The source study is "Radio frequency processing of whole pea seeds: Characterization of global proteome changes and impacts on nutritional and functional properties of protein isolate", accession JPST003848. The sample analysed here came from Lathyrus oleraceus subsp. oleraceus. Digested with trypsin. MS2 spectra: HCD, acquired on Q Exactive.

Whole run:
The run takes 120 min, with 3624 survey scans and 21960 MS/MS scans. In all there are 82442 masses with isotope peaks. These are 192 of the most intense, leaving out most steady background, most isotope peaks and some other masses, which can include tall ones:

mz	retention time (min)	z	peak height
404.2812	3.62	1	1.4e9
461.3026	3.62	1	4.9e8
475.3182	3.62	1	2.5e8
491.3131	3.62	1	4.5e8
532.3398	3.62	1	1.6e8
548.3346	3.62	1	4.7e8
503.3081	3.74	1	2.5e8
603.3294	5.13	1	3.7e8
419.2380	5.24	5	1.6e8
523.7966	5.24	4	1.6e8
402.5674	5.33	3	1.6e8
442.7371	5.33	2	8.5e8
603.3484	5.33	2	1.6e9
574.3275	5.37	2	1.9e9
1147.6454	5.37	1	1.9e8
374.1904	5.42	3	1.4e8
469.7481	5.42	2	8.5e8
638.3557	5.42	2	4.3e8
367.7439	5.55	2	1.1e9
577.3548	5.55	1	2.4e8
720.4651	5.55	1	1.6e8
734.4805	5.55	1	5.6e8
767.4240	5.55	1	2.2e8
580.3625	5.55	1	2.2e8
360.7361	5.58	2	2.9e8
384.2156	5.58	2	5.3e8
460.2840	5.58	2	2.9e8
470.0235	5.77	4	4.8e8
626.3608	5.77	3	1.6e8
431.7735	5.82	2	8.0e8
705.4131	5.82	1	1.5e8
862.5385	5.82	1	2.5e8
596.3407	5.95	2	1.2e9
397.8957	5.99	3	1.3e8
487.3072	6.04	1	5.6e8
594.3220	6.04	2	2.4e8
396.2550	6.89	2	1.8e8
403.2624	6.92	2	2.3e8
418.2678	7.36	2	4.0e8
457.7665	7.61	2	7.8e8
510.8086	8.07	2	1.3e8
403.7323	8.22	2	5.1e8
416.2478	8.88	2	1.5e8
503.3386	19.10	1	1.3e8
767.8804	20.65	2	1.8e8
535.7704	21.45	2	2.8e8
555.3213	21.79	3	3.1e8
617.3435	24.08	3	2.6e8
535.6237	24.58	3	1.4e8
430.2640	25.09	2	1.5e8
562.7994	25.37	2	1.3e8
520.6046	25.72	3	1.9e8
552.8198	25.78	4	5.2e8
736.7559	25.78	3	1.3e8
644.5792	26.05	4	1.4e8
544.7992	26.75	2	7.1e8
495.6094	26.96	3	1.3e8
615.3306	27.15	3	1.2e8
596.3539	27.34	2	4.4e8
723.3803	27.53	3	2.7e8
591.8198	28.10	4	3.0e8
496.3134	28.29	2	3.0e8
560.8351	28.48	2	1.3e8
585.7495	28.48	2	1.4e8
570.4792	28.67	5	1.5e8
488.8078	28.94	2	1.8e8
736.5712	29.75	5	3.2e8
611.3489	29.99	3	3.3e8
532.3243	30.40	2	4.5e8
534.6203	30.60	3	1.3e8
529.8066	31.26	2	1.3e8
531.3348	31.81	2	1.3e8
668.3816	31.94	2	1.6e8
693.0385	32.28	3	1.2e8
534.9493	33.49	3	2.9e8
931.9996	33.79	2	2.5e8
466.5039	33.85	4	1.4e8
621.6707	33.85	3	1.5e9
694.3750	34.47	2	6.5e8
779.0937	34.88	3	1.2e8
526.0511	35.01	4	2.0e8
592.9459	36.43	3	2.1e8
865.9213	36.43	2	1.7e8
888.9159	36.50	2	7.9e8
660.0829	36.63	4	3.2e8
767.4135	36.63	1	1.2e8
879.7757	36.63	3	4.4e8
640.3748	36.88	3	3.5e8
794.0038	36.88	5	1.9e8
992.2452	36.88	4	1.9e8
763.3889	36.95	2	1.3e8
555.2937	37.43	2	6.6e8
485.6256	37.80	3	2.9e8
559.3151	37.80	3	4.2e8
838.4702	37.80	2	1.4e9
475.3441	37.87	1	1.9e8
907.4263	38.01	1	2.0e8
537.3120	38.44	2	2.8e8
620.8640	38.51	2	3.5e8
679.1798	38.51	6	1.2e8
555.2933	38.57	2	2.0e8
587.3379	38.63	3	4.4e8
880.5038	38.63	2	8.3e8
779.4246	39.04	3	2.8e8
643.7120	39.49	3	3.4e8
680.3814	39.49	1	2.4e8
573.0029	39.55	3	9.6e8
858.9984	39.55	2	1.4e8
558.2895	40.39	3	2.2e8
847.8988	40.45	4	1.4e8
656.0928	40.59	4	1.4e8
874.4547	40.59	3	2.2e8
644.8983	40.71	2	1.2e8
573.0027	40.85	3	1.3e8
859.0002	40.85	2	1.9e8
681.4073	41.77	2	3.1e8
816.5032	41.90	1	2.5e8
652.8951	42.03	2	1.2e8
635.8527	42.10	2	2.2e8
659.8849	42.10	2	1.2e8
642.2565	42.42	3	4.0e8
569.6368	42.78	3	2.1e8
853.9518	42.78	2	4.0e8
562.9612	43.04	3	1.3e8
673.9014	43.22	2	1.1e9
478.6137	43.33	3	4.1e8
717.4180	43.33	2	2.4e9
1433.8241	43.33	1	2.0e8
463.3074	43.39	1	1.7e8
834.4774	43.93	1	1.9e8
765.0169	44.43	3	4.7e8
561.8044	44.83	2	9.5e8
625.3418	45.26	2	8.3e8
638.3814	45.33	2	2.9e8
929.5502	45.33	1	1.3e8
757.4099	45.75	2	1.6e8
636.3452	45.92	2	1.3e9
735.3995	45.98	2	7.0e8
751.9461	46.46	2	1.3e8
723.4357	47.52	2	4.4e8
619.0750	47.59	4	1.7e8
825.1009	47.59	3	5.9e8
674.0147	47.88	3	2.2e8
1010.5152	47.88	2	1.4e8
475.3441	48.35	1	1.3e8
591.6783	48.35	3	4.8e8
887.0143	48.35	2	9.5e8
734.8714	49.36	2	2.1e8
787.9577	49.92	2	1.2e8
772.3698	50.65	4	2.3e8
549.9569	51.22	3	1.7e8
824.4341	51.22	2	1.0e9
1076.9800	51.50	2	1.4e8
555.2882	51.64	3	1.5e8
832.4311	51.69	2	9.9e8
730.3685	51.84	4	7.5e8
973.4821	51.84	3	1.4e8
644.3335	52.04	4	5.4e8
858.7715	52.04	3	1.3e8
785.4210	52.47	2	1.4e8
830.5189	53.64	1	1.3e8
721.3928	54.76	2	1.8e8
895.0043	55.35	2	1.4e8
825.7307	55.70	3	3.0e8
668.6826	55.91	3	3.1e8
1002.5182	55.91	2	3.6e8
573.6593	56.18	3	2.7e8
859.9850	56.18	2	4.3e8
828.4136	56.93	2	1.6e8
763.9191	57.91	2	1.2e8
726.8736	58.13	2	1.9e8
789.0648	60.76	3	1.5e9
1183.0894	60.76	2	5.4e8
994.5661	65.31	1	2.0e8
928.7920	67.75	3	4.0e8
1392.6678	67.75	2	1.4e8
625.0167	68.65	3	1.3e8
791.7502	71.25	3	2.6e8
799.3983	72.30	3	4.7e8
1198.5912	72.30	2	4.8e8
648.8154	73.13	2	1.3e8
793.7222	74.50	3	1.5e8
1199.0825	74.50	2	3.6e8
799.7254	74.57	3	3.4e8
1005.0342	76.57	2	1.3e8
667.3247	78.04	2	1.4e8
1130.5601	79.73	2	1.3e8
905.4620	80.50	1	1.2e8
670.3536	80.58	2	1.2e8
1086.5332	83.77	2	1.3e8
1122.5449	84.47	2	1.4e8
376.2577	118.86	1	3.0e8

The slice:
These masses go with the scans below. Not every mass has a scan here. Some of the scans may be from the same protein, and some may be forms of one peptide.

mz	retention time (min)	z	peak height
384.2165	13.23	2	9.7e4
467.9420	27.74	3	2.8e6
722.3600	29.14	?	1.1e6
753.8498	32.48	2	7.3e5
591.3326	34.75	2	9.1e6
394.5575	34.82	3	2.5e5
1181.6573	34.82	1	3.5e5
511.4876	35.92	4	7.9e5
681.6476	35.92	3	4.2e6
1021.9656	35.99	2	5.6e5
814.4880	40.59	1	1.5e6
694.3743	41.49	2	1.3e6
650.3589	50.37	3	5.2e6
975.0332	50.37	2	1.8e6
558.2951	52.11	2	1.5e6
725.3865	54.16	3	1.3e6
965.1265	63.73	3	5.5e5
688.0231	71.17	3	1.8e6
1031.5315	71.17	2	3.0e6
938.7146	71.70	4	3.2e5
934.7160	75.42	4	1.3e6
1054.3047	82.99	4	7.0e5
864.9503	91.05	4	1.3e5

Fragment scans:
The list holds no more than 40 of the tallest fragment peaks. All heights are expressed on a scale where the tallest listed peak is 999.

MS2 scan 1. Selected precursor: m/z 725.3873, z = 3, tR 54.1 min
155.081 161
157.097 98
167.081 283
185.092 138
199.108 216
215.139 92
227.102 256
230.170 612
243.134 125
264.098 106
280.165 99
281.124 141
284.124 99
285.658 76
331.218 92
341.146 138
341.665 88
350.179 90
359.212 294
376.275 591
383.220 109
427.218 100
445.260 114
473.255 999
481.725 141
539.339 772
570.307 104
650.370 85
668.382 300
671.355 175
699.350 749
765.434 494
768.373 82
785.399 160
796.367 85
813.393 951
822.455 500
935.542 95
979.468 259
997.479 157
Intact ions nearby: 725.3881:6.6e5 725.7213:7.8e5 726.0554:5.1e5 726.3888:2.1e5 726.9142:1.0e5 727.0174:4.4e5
Ion assignments:
376.275	y1 +K(tmt)
539.339	y2 +Y
668.382	y3 +E
765.434	y4 +P
383.220	y4 2+
822.455	y5 +G
935.542	y6 +L
359.212	b1 +(tmt)-E
473.255	b2 +N
570.307	b3 +P
699.350	b4 +E
813.393	b5 +N
997.479	b7 +PS
650.370	y3-H2O
796.367	b5-NH3
979.468	b7-H2O
331.218	a1
445.260	a2
671.355	a4
785.399	a5
155.081	int GP
157.097	int PS-CO
167.081	int PS-H2O
185.092	int PS
199.108	int PE-CO
215.139	int IE-CO
227.102	int PE
243.134	int IE
284.124	int GPE
341.146	int NPE
427.218	int PSIE
230.170	cleaved tag
Peptide candidates:
- (tmt)-ENPENPSIELGPEYK(tmt)	99%
Protein: a variant or close relative of UTP--glucose-1-phosphate uridylyltransferase (KIW84_021447, A0A9D4Y9Y0)

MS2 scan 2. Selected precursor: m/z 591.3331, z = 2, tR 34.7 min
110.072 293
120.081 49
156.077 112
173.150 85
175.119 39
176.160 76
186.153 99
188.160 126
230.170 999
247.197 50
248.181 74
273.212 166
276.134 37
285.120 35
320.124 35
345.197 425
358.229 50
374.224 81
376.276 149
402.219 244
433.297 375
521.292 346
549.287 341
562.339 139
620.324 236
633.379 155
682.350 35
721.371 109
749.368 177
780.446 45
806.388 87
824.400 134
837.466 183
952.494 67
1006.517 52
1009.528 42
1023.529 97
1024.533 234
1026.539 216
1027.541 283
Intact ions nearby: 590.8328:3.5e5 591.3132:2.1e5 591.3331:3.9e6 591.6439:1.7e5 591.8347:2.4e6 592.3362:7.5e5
Ion assignments:
376.276	y1 +K(tmt)
433.297	y2 +G
562.339	y3 +E
633.379	y4 +A
780.446	y5 +F
837.466	y6 +G
345.197	b1 +(tmt)-D
402.219	b2 +G
549.287	b3 +F
620.324	b4 +A
749.368	b5 +E
806.388	b6 +G
374.224	a2
521.292	a3
721.371	a5
276.134	int GFA
120.081	imm F
230.170	cleaved tag
Peptide candidates:
- (tmt)-DGFAEGK(tmt)	99%
Protein: Eukaryotic translation initiation factor 5A (KIW84_040257, A0A9D4X4R1)

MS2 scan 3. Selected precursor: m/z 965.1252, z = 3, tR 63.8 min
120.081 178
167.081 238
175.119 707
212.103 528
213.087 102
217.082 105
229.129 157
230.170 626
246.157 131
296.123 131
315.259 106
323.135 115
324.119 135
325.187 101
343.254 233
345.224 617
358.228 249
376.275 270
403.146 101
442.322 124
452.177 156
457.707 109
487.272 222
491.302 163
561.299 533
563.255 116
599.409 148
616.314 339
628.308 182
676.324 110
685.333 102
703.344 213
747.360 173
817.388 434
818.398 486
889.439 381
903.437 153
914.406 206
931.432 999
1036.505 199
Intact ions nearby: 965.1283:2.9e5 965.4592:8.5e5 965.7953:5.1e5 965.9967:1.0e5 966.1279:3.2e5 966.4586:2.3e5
Ion assignments:
175.119	y1 +R
246.157	y2 +A
345.224	y3 +V
561.299	y5 +TD
676.324	y6 +D
747.360	y7 +A
818.398	y8 +A
889.439	y9 +A
1036.505	y10 +F
358.228	b1 +(tmt)-Q
487.272	b2 +E
616.314	b3 +E
703.344	b4 +S
817.388	b5 +N
931.432	b6 +N
229.129	y2-NH3
685.333	b4-H2O
914.406	b6-NH3
903.437	a6
212.103	int NP
217.082	int ES
325.187	int PNL
403.146	int ADTD
120.081	imm F
230.170	cleaved tag
Peptide candidates:
- (tmt)-QEESNNPNLGSVEETFAAADTDVAR	99%
Protein: 1,4-alpha-glucan-branching enzyme 1, chloroplastic/amyloplastic (KIW84_050322, A0A9D4WIV8)

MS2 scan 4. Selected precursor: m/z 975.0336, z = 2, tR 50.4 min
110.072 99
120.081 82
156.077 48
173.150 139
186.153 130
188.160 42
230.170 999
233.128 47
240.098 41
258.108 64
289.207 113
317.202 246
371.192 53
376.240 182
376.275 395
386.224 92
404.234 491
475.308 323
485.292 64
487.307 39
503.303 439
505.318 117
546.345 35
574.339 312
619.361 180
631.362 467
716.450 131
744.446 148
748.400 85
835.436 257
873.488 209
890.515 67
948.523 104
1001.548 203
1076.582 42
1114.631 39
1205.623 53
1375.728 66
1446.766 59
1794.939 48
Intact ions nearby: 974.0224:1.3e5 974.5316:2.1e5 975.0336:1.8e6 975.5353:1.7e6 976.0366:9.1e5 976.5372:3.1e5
Ion assignments:
376.275	y1 +K(tmt)
505.318	y2 +E
619.361	y3 +N
748.400	y4 +E
835.436	y5 +S
948.523	y6 +I
1076.582	y7 +Q
1205.623	y8 +E
1375.728	y10 +GL
1446.766	y11 +A
317.202	b1 +(tmt)-S
404.234	b2 +S
503.303	b3 +V
574.339	b4 +A
631.362	b5 +G
744.446	b6 +L
873.488	b7 +E
1001.548	b8 +Q
1114.631	b9 +I
487.307	y2-H2O
386.224	b2-H2O
485.292	b3-H2O
289.207	a1
376.240	a2
475.308	a3
546.345	a4
716.450	a6
240.098	int EQ-H2O
258.108	int EQ
371.192	int LEQ
230.170	cleaved tag
Peptide candidates:
- (tmt)-SSVAGLEQISENEK(tmt)	99%
Protein: UTP--glucose-1-phosphate uridylyltransferase (KIW84_021447, A0A9D4Y9Y0)

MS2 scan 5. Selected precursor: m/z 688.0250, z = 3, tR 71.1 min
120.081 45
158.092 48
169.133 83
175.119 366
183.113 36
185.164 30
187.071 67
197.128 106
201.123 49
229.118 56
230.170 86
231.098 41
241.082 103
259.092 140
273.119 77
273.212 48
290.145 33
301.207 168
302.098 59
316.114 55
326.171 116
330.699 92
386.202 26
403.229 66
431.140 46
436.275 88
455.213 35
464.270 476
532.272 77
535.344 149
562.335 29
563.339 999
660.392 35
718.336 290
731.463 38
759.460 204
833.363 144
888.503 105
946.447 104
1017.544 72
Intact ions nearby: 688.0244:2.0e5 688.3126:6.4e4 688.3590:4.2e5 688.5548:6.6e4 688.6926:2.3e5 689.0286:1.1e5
Ion assignments:
175.119	y1 +R
290.145	y2 +D
403.229	y3 +I
532.272	y4 +E
718.336	y6 +GE
833.363	y7 +D
946.447	y8 +L
301.207	b1 +(tmt)-A
464.270	b2 +Y
563.339	b3 +V
660.392	b4 +P
759.460	b5 +V
888.503	b6 +E
1017.544	b7 +E
158.092	y1-NH3
273.119	y2-NH3
386.202	y3-NH3
273.212	a1
436.275	a2
535.344	a3
731.463	a5
169.133	int VP-CO
187.071	int GE
197.128	int VP
201.123	int VE-CO
229.118	int VE
231.098	int EE-CO
241.082	int EE-H2O
259.092	int EE
302.098	int DGE
316.114	int GEE
326.171	int PVE
431.140	int DGEE
455.213	int PVEE
230.170	cleaved tag
Peptide candidates:
- (tmt)-AYVPVEEVLDGEEIDR	99%
Protein: Phospholipase D (KIW84_077038, A0A9D5A072)

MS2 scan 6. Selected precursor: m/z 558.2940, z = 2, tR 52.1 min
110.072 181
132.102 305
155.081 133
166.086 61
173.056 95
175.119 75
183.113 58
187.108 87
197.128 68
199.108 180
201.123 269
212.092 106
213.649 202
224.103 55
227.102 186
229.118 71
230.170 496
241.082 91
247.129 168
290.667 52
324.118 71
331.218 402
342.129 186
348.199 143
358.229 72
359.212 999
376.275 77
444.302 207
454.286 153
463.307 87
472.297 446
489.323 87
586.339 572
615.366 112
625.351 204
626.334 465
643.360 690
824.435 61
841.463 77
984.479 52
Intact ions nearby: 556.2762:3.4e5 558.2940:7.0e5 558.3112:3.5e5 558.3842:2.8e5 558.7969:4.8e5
Ion assignments:
132.102	y1 +L
247.129	y2 +D
359.212	b1 +(tmt)-E
472.297	b2 +I
586.339	b3 +N
643.360	b4 +G
984.479	b7 +PED
229.118	y2-H2O
454.286	b2-H2O
625.351	b4-H2O
626.334	b4-NH3
331.218	a1
444.302	a2
615.366	a4
155.081	int GP
199.108	int PE-CO
227.102	int PE
324.118	int PED-H2O
342.129	int PED
230.170	cleaved tag
Peptide candidates:
- (tmt)-EINGPEDL	99%
Protein: UTP--glucose-1-phosphate uridylyltransferase (KIW84_021447, A0A9D4Y9Y0)

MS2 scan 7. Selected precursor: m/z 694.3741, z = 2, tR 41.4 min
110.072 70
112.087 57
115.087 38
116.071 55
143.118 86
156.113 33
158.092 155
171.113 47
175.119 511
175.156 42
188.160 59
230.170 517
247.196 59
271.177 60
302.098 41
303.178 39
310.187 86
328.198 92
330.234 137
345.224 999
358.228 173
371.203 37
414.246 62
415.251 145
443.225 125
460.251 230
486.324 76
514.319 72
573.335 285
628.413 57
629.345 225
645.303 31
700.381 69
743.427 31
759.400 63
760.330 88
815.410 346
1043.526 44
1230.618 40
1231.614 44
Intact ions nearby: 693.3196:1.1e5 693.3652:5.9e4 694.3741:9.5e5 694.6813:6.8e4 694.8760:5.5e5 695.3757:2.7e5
Ion assignments:
175.119	y1 +R
628.413	y5
645.303	b4
760.330	b5 +D
158.092	y1-NH3
271.177	y2-NH3
112.087	imm R-NH3
230.170	cleaved tag
Peptide candidates:
- (tmt)-DNGEDIQVLR	65%
Protein: procollagen-proline 4-dioxygenase (KIW84_015012, A0A9D5BPS3), if the peptide is right
Likely also present: (tmt)-QGVDADINGLR/2 at m/z 693.88, with y3 345.224, b2 415.251, b3 514.319, b4 629.345, b5 700.381, b6 815.410

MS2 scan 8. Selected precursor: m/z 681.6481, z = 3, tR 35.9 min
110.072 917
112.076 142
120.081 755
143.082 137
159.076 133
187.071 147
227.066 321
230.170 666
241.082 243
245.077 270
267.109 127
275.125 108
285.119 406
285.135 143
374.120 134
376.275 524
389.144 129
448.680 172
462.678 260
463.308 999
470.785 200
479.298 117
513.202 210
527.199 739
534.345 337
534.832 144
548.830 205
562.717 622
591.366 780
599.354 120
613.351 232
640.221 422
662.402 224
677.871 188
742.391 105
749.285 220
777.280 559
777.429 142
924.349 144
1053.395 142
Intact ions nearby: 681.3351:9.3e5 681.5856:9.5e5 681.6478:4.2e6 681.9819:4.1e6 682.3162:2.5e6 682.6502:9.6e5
Ion assignments:
376.275	y1 +K(tmt)
463.308	y2 +S
534.345	y3 +A
591.366	y4 +G
662.402	y5 +A
777.429	y6 +D
245.077	b2 +(ac)-SD
374.120	b3 +E
640.221	b5 +EH
777.280	b6 +H
389.144	b6 2+
924.349	b7 +F
462.678	b7 2+
1053.395	b8 +E
527.199	b8 2+
562.717	b9 2+ +A
227.066	b2-H2O
749.285	a6
143.082	int AA
159.076	int AS
187.071	int AD
267.109	int EH
275.125	int HH
285.135	int HF
110.072	imm H
120.081	imm F
230.170	cleaved tag
Peptide candidates:
- (ac)-SDEEHHFEAAADAGASK(tmt)	99%
Protein: Eukaryotic translation initiation factor 5A (KIW84_040257, A0A9D4X4R1)

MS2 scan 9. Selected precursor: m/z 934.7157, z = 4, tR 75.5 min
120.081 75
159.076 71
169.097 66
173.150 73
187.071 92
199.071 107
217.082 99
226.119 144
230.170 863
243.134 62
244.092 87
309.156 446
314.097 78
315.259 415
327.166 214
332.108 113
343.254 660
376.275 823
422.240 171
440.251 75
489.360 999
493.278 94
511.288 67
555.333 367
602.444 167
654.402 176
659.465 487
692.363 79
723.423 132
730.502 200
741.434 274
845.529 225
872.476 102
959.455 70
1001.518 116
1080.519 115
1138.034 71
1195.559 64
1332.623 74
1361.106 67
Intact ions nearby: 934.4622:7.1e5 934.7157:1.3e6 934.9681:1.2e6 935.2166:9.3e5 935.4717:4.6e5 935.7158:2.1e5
Ion assignments:
376.275	y1 +K(tmt)
489.360	y2 +L
602.444	y3 +I
659.465	y4 +G
730.502	y5 +A
845.529	y6 +D
343.254	b1 +(tmt)-I
555.333	b3 +PD
654.402	b4 +V
741.434	b5 +S
872.476	b6 +M
1001.518	b7 +E
1332.623	b10 +SED
959.455	b15 2+
1080.519	b17 2+ +IE
1138.034	b18 2+ +D
723.423	b5-H2O
315.259	a1
159.076	int DA-CO
187.071	int DA
199.071	int ES-H2O
217.082	int ES
243.134	int IE
244.092	int DAG
314.097	int SED-H2O
332.108	int SED
230.170	cleaved tag
Peptide candidates:
- (tmt)-IPDVSMESEDSNLDRIEDNSEDAVDAGILK(tmt) with an M+1 precursor	90%
- (tmt)-IPDVSMESEDSNLDRIEDN(deam)SEDAVDAGILK(tmt)	5%
A deamidated peptide is hard to tell from a heavier isotope of the unmodified one.
Protein: 1,4-alpha-glucan-branching enzyme 1, chloroplastic/amyloplastic (KIW84_050322, A0A9D4WIV8)

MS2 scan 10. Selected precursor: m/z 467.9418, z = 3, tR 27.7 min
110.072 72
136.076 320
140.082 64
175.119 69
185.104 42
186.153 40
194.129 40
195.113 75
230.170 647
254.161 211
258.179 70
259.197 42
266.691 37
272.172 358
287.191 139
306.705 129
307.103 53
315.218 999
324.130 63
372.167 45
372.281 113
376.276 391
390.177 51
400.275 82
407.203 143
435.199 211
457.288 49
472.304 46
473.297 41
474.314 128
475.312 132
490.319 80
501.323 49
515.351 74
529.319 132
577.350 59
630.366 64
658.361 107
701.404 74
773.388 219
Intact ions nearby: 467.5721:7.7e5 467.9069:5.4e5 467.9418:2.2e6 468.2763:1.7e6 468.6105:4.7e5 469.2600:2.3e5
Ion assignments:
376.276	y1 +K(tmt)
266.691	y2 2+ +R
315.218	y3 2+ +P
287.191	b1 +(tmt)-G
400.275	b2 +I
529.319	b3 +E
658.361	b4 +E
773.388	b5 +D
515.351	y2-NH3
258.179	y2-NH3 2+
306.705	y3-NH3 2+
259.197	a1
372.281	a2
501.323	a3
630.366	a4
701.404	precursor 2+
254.161	int PR
230.170	cleaved tag
Peptide candidates:
- (tmt)-GIEEDPRK(tmt)	98%
Protein: Phospholipase D (KIW84_077038, A0A9D5A072)

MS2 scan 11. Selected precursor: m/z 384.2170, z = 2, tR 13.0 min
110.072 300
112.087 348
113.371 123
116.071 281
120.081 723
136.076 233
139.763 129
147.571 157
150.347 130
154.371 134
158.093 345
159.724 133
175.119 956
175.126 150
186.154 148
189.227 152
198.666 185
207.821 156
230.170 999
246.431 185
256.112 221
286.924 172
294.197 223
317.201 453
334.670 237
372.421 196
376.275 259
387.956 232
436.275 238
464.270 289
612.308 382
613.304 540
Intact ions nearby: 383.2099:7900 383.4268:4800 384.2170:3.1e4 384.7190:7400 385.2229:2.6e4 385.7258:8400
Ion assignments: no assignments
Peptide candidates: unassigned

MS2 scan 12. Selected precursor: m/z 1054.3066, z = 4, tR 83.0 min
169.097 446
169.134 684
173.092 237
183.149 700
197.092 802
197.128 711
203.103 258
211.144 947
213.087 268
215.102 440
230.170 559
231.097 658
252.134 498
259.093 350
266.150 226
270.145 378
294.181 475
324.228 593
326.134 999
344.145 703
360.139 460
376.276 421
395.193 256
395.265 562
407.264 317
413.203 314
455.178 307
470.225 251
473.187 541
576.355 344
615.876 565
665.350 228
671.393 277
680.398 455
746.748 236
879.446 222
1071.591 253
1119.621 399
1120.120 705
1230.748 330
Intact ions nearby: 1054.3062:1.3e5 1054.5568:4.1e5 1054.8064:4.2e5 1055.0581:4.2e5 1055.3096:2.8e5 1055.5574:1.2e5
Ion assignments:
376.276	y1 +K(tmt)
576.355	y3 +AE
1230.748	y7
615.876	y7 2+
680.398	y8 2+ +E
1119.621	y16 2+
746.748	y16 3+
215.102	b2 +(ac)-AT
344.145	b3 +E
473.187	b4 +E
671.393	y8-H2O 2+
197.092	b2-H2O
326.134	b3-H2O
455.178	b4-H2O
252.134	int PAT-H2O
270.145	int PAT
294.181	int PPV
324.228	int PII
360.139	int TEE
395.193	int AEPP
395.265	int PIIA
407.264	int PPVL
413.203	int EPVS
470.225	int PATAE
665.350	int PPVLEE
230.170	cleaved tag
1120.120	y16 2+ 13C
Peptide candidates:
- (ac)-ATEEPIIAVEPVSEPATAEPPVLEEVDEPK(tmt)AEAEK(tmt)	60%
Protein: H15 domain-containing protein (KIW84_061567, A0A9D4W4K6), if the peptide is right

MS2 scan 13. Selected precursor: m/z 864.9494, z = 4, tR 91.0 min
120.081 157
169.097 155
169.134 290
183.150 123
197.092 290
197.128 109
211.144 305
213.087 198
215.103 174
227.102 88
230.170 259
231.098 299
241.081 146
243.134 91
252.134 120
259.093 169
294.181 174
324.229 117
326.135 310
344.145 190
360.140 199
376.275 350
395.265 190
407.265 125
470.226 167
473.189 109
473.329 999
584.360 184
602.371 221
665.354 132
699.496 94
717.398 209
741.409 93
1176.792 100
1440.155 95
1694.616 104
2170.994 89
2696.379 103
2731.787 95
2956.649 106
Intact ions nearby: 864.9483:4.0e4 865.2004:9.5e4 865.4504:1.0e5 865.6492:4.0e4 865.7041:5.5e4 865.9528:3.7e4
Ion assignments:
376.275	y1 +K(tmt)
473.329	y2 +P
602.371	y3 +E
717.398	y4 +D
215.103	b2 +(ac)-AT
344.145	b3 +E
473.189	b4 +E
584.360	y3-H2O
197.092	b2-H2O
326.135	b3-H2O
169.097	int PA
169.134	int PV-CO
183.150	int PI-CO
197.128	int PV
211.144	int PI
213.087	int TE-H2O
227.102	int EP
231.098	int TE
241.081	int EE-H2O
243.134	int LE
259.093	int EE
294.181	int PPV
324.229	int PII
360.140	int TEE
395.265	int PIIA
407.265	int PPVL
470.226	int PATAE
665.354	int PPVLEE
230.170	cleaved tag
Peptide candidates:
- (ac)-ATEEPIIAVEPVSEPATAEPPVLEEVDEPK(tmt)	60%
Protein: H15 domain-containing protein (KIW84_061567, A0A9D4W4K6), if the peptide is right

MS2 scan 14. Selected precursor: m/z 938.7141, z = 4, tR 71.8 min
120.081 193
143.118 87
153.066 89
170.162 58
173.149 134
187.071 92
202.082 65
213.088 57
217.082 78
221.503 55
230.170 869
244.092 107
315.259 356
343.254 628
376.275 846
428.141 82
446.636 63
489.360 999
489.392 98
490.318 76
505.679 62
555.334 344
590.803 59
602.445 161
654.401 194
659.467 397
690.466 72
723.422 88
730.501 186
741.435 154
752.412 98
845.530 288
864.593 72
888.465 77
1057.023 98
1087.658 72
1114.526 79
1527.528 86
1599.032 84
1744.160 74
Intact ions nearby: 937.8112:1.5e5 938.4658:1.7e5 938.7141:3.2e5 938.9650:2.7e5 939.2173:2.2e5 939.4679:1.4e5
Ion assignments:
376.275	y1 +K(tmt)
489.360	y2 +L
602.445	y3 +I
659.467	y4 +G
730.501	y5 +A
845.530	y6 +D
343.254	b1 +(tmt)-I
555.334	b3 +PD
654.401	b4 +V
741.435	b5 +S
888.465	b6 +M(ox)
723.422	b5-H2O
315.259	a1
187.071	int DA
202.082	int SN
213.088	int PD
217.082	int ES
244.092	int DAG
230.170	cleaved tag
Peptide candidates:
- (tmt)-IPDVSM(ox)ESEDSNLDRIEDNSEDAVDAGILK(tmt) with an M+1 precursor	85%
Protein: 1,4-alpha-glucan-branching enzyme 1, chloroplastic/amyloplastic (KIW84_050322, A0A9D4WIV8)

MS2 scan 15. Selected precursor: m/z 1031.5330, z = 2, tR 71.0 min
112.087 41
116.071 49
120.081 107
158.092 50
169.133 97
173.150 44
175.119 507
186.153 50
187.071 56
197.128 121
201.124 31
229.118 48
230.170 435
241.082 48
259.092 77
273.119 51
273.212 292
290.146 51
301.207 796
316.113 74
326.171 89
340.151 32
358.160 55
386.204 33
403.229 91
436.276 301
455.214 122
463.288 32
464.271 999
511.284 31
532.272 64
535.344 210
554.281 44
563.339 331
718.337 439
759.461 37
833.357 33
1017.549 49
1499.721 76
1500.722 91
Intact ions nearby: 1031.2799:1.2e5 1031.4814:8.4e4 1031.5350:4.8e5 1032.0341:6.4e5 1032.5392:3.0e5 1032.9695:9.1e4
The same neutral mass as scan 5, at another charge and at about the same time. The peaks in common include scan 5's b5, b7, y1, y2, y3, y4, y6 and y7.
Ion assignments:
175.119	y1 +R
290.146	y2 +D
403.229	y3 +I
532.272	y4 +E
718.337	y6 +GE
833.357	y7 +D
1499.721	y13
301.207	b1 +(tmt)-A
464.271	b2 +Y
563.339	b3 +V
759.461	b5 +PV
1017.549	b7 +EE
158.092	y1-NH3
273.119	y2-NH3
386.204	y3-NH3
273.212	a1
436.276	a2
535.344	a3
169.133	int VP-CO
187.071	int GE
197.128	int VP
201.124	int VE-CO
229.118	int VE
241.082	int EE-H2O
259.092	int EE
316.113	int GEE
326.171	int PVE
340.151	int VEE-H2O
358.160	int VEE
455.214	int PVEE
554.281	int PVEEV
112.087	imm R-NH3
230.170	cleaved tag
1500.722	y13 13C
Peptide candidates:
- (tmt)-AYVPVEEVLDGEEIDR	99%
Protein: Phospholipase D (KIW84_077038, A0A9D5A072)

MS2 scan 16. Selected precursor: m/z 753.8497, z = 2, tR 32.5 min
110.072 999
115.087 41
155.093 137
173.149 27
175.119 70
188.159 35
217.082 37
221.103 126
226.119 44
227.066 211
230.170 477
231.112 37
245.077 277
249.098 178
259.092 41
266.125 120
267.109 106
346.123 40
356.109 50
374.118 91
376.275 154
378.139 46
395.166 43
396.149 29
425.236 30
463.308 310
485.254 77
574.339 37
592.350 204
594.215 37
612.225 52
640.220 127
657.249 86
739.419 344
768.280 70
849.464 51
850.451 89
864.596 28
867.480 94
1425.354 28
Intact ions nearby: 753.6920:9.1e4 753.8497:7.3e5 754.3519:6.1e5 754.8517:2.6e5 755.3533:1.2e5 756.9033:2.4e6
Ion assignments:
376.275	y1 +K(tmt)
463.308	y2 +S
592.350	y3 +E
739.419	y4 +F
867.480	y5 +Q
245.077	b2 +(ac)-SD
374.118	b3 +E
640.220	b5 +EH
768.280	b6 +Q
574.339	y3-H2O
849.464	y5-H2O
850.451	y5-NH3
425.236	y5-H2O 2+
227.066	b2-H2O
356.109	b3-H2O
217.082	a2
346.123	a3
612.225	a5
249.098	int EH-H2O
259.092	int EE
266.125	int HQ
267.109	int EH
378.139	int EEH-H2O
395.166	int EHQ
396.149	int EEH
110.072	imm H
230.170	cleaved tag
Peptide candidates:
- (ac)-SDEEHQFESK(tmt)	99%
Protein: Eukaryotic translation initiation factor 5A (KIW84_041609, A0A9D4XAK2)

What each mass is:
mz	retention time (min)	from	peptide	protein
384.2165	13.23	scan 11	unknown	-
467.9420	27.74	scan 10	(tmt)-GIEEDPRK(tmt)	Phospholipase D (A0A9D5A072)
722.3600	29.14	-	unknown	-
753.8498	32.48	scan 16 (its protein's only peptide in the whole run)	(ac)-SDEEHQFESK(tmt)	Eukaryotic translation initiation factor 5A (A0A9D4XAK2) (rests on one peptide)
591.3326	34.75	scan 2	(tmt)-DGFAEGK(tmt)	Eukaryotic translation initiation factor 5A (A0A9D4X4R1)
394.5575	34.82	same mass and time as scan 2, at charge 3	(tmt)-DGFAEGK(tmt)	Eukaryotic translation initiation factor 5A (A0A9D4X4R1)
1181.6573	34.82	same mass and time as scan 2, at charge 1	(tmt)-DGFAEGK(tmt)	Eukaryotic translation initiation factor 5A (A0A9D4X4R1)
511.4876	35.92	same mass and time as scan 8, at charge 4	(ac)-SDEEHHFEAAADAGASK(tmt)	Eukaryotic translation initiation factor 5A (A0A9D4X4R1)
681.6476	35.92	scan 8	(ac)-SDEEHHFEAAADAGASK(tmt)	Eukaryotic translation initiation factor 5A (A0A9D4X4R1)
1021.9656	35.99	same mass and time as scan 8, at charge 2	(ac)-SDEEHHFEAAADAGASK(tmt)	Eukaryotic translation initiation factor 5A (A0A9D4X4R1)
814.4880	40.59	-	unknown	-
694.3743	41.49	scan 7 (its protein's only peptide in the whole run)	(tmt)-DNGEDIQVLR (uncertain)	procollagen-proline 4-dioxygenase (A0A9D5BPS3), if the peptide is right (rests on one peptide)
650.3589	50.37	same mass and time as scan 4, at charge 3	(tmt)-SSVAGLEQISENEK(tmt)	UTP--glucose-1-phosphate uridylyltransferase (A0A9D4Y9Y0)
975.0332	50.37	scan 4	(tmt)-SSVAGLEQISENEK(tmt)	UTP--glucose-1-phosphate uridylyltransferase (A0A9D4Y9Y0)
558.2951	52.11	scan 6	(tmt)-EINGPEDL	UTP--glucose-1-phosphate uridylyltransferase (A0A9D4Y9Y0)
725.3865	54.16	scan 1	(tmt)-ENPENPSIELGPEYK(tmt)	a variant or close relative of UTP--glucose-1-phosphate uridylyltransferase (A0A9D4Y9Y0)
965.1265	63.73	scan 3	(tmt)-QEESNNPNLGSVEETFAAADTDVAR	1,4-alpha-glucan-branching enzyme 1, chloroplastic/amyloplastic (A0A9D4WIV8)
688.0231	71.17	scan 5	(tmt)-AYVPVEEVLDGEEIDR	Phospholipase D (A0A9D5A072)
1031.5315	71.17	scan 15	(tmt)-AYVPVEEVLDGEEIDR	Phospholipase D (A0A9D5A072)
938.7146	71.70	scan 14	(tmt)-IPDVSM(ox)ESEDSNLDRIEDNSEDAVDAGILK(tmt) with an M+1 precursor	1,4-alpha-glucan-branching enzyme 1, chloroplastic/amyloplastic (A0A9D4WIV8)
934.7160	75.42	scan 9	(tmt)-IPDVSMESEDSNLDRIEDNSEDAVDAGILK(tmt) with an M+1 precursor	1,4-alpha-glucan-branching enzyme 1, chloroplastic/amyloplastic (A0A9D4WIV8)
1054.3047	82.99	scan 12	(ac)-ATEEPIIAVEPVSEPATAEPPVLEEVDEPK(tmt)AEAEK(tmt) (uncertain)	H15 domain-containing protein (A0A9D4W4K6), if the peptide is right
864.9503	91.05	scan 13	(ac)-ATEEPIIAVEPVSEPATAEPPVLEEVDEPK(tmt) (uncertain)	H15 domain-containing protein (A0A9D4W4K6), if the peptide is right

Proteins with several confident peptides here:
- Scans 1, 4 and 6: 3 peptides of UTP--glucose-1-phosphate uridylyltransferase (KIW84_021447, A0A9D4Y9Y0) or of its close relatives.
- Scans 2 and 8: 2 peptides of Eukaryotic translation initiation factor 5A (KIW84_040257, A0A9D4X4R1). These scans cover residues 2-18 and 129-135 of its 160 residues.
- Scans 3, 9 and 14: 2 peptides of 1,4-alpha-glucan-branching enzyme 1, chloroplastic/amyloplastic (KIW84_050322, A0A9D4WIV8). These scans cover residues 779-833 of its 849 residues.
- Scans 5, 10 and 15: 2 peptides of Phospholipase D (KIW84_077038, A0A9D5A072). These scans cover residues 109-124 and 609-616 of its 809 residues.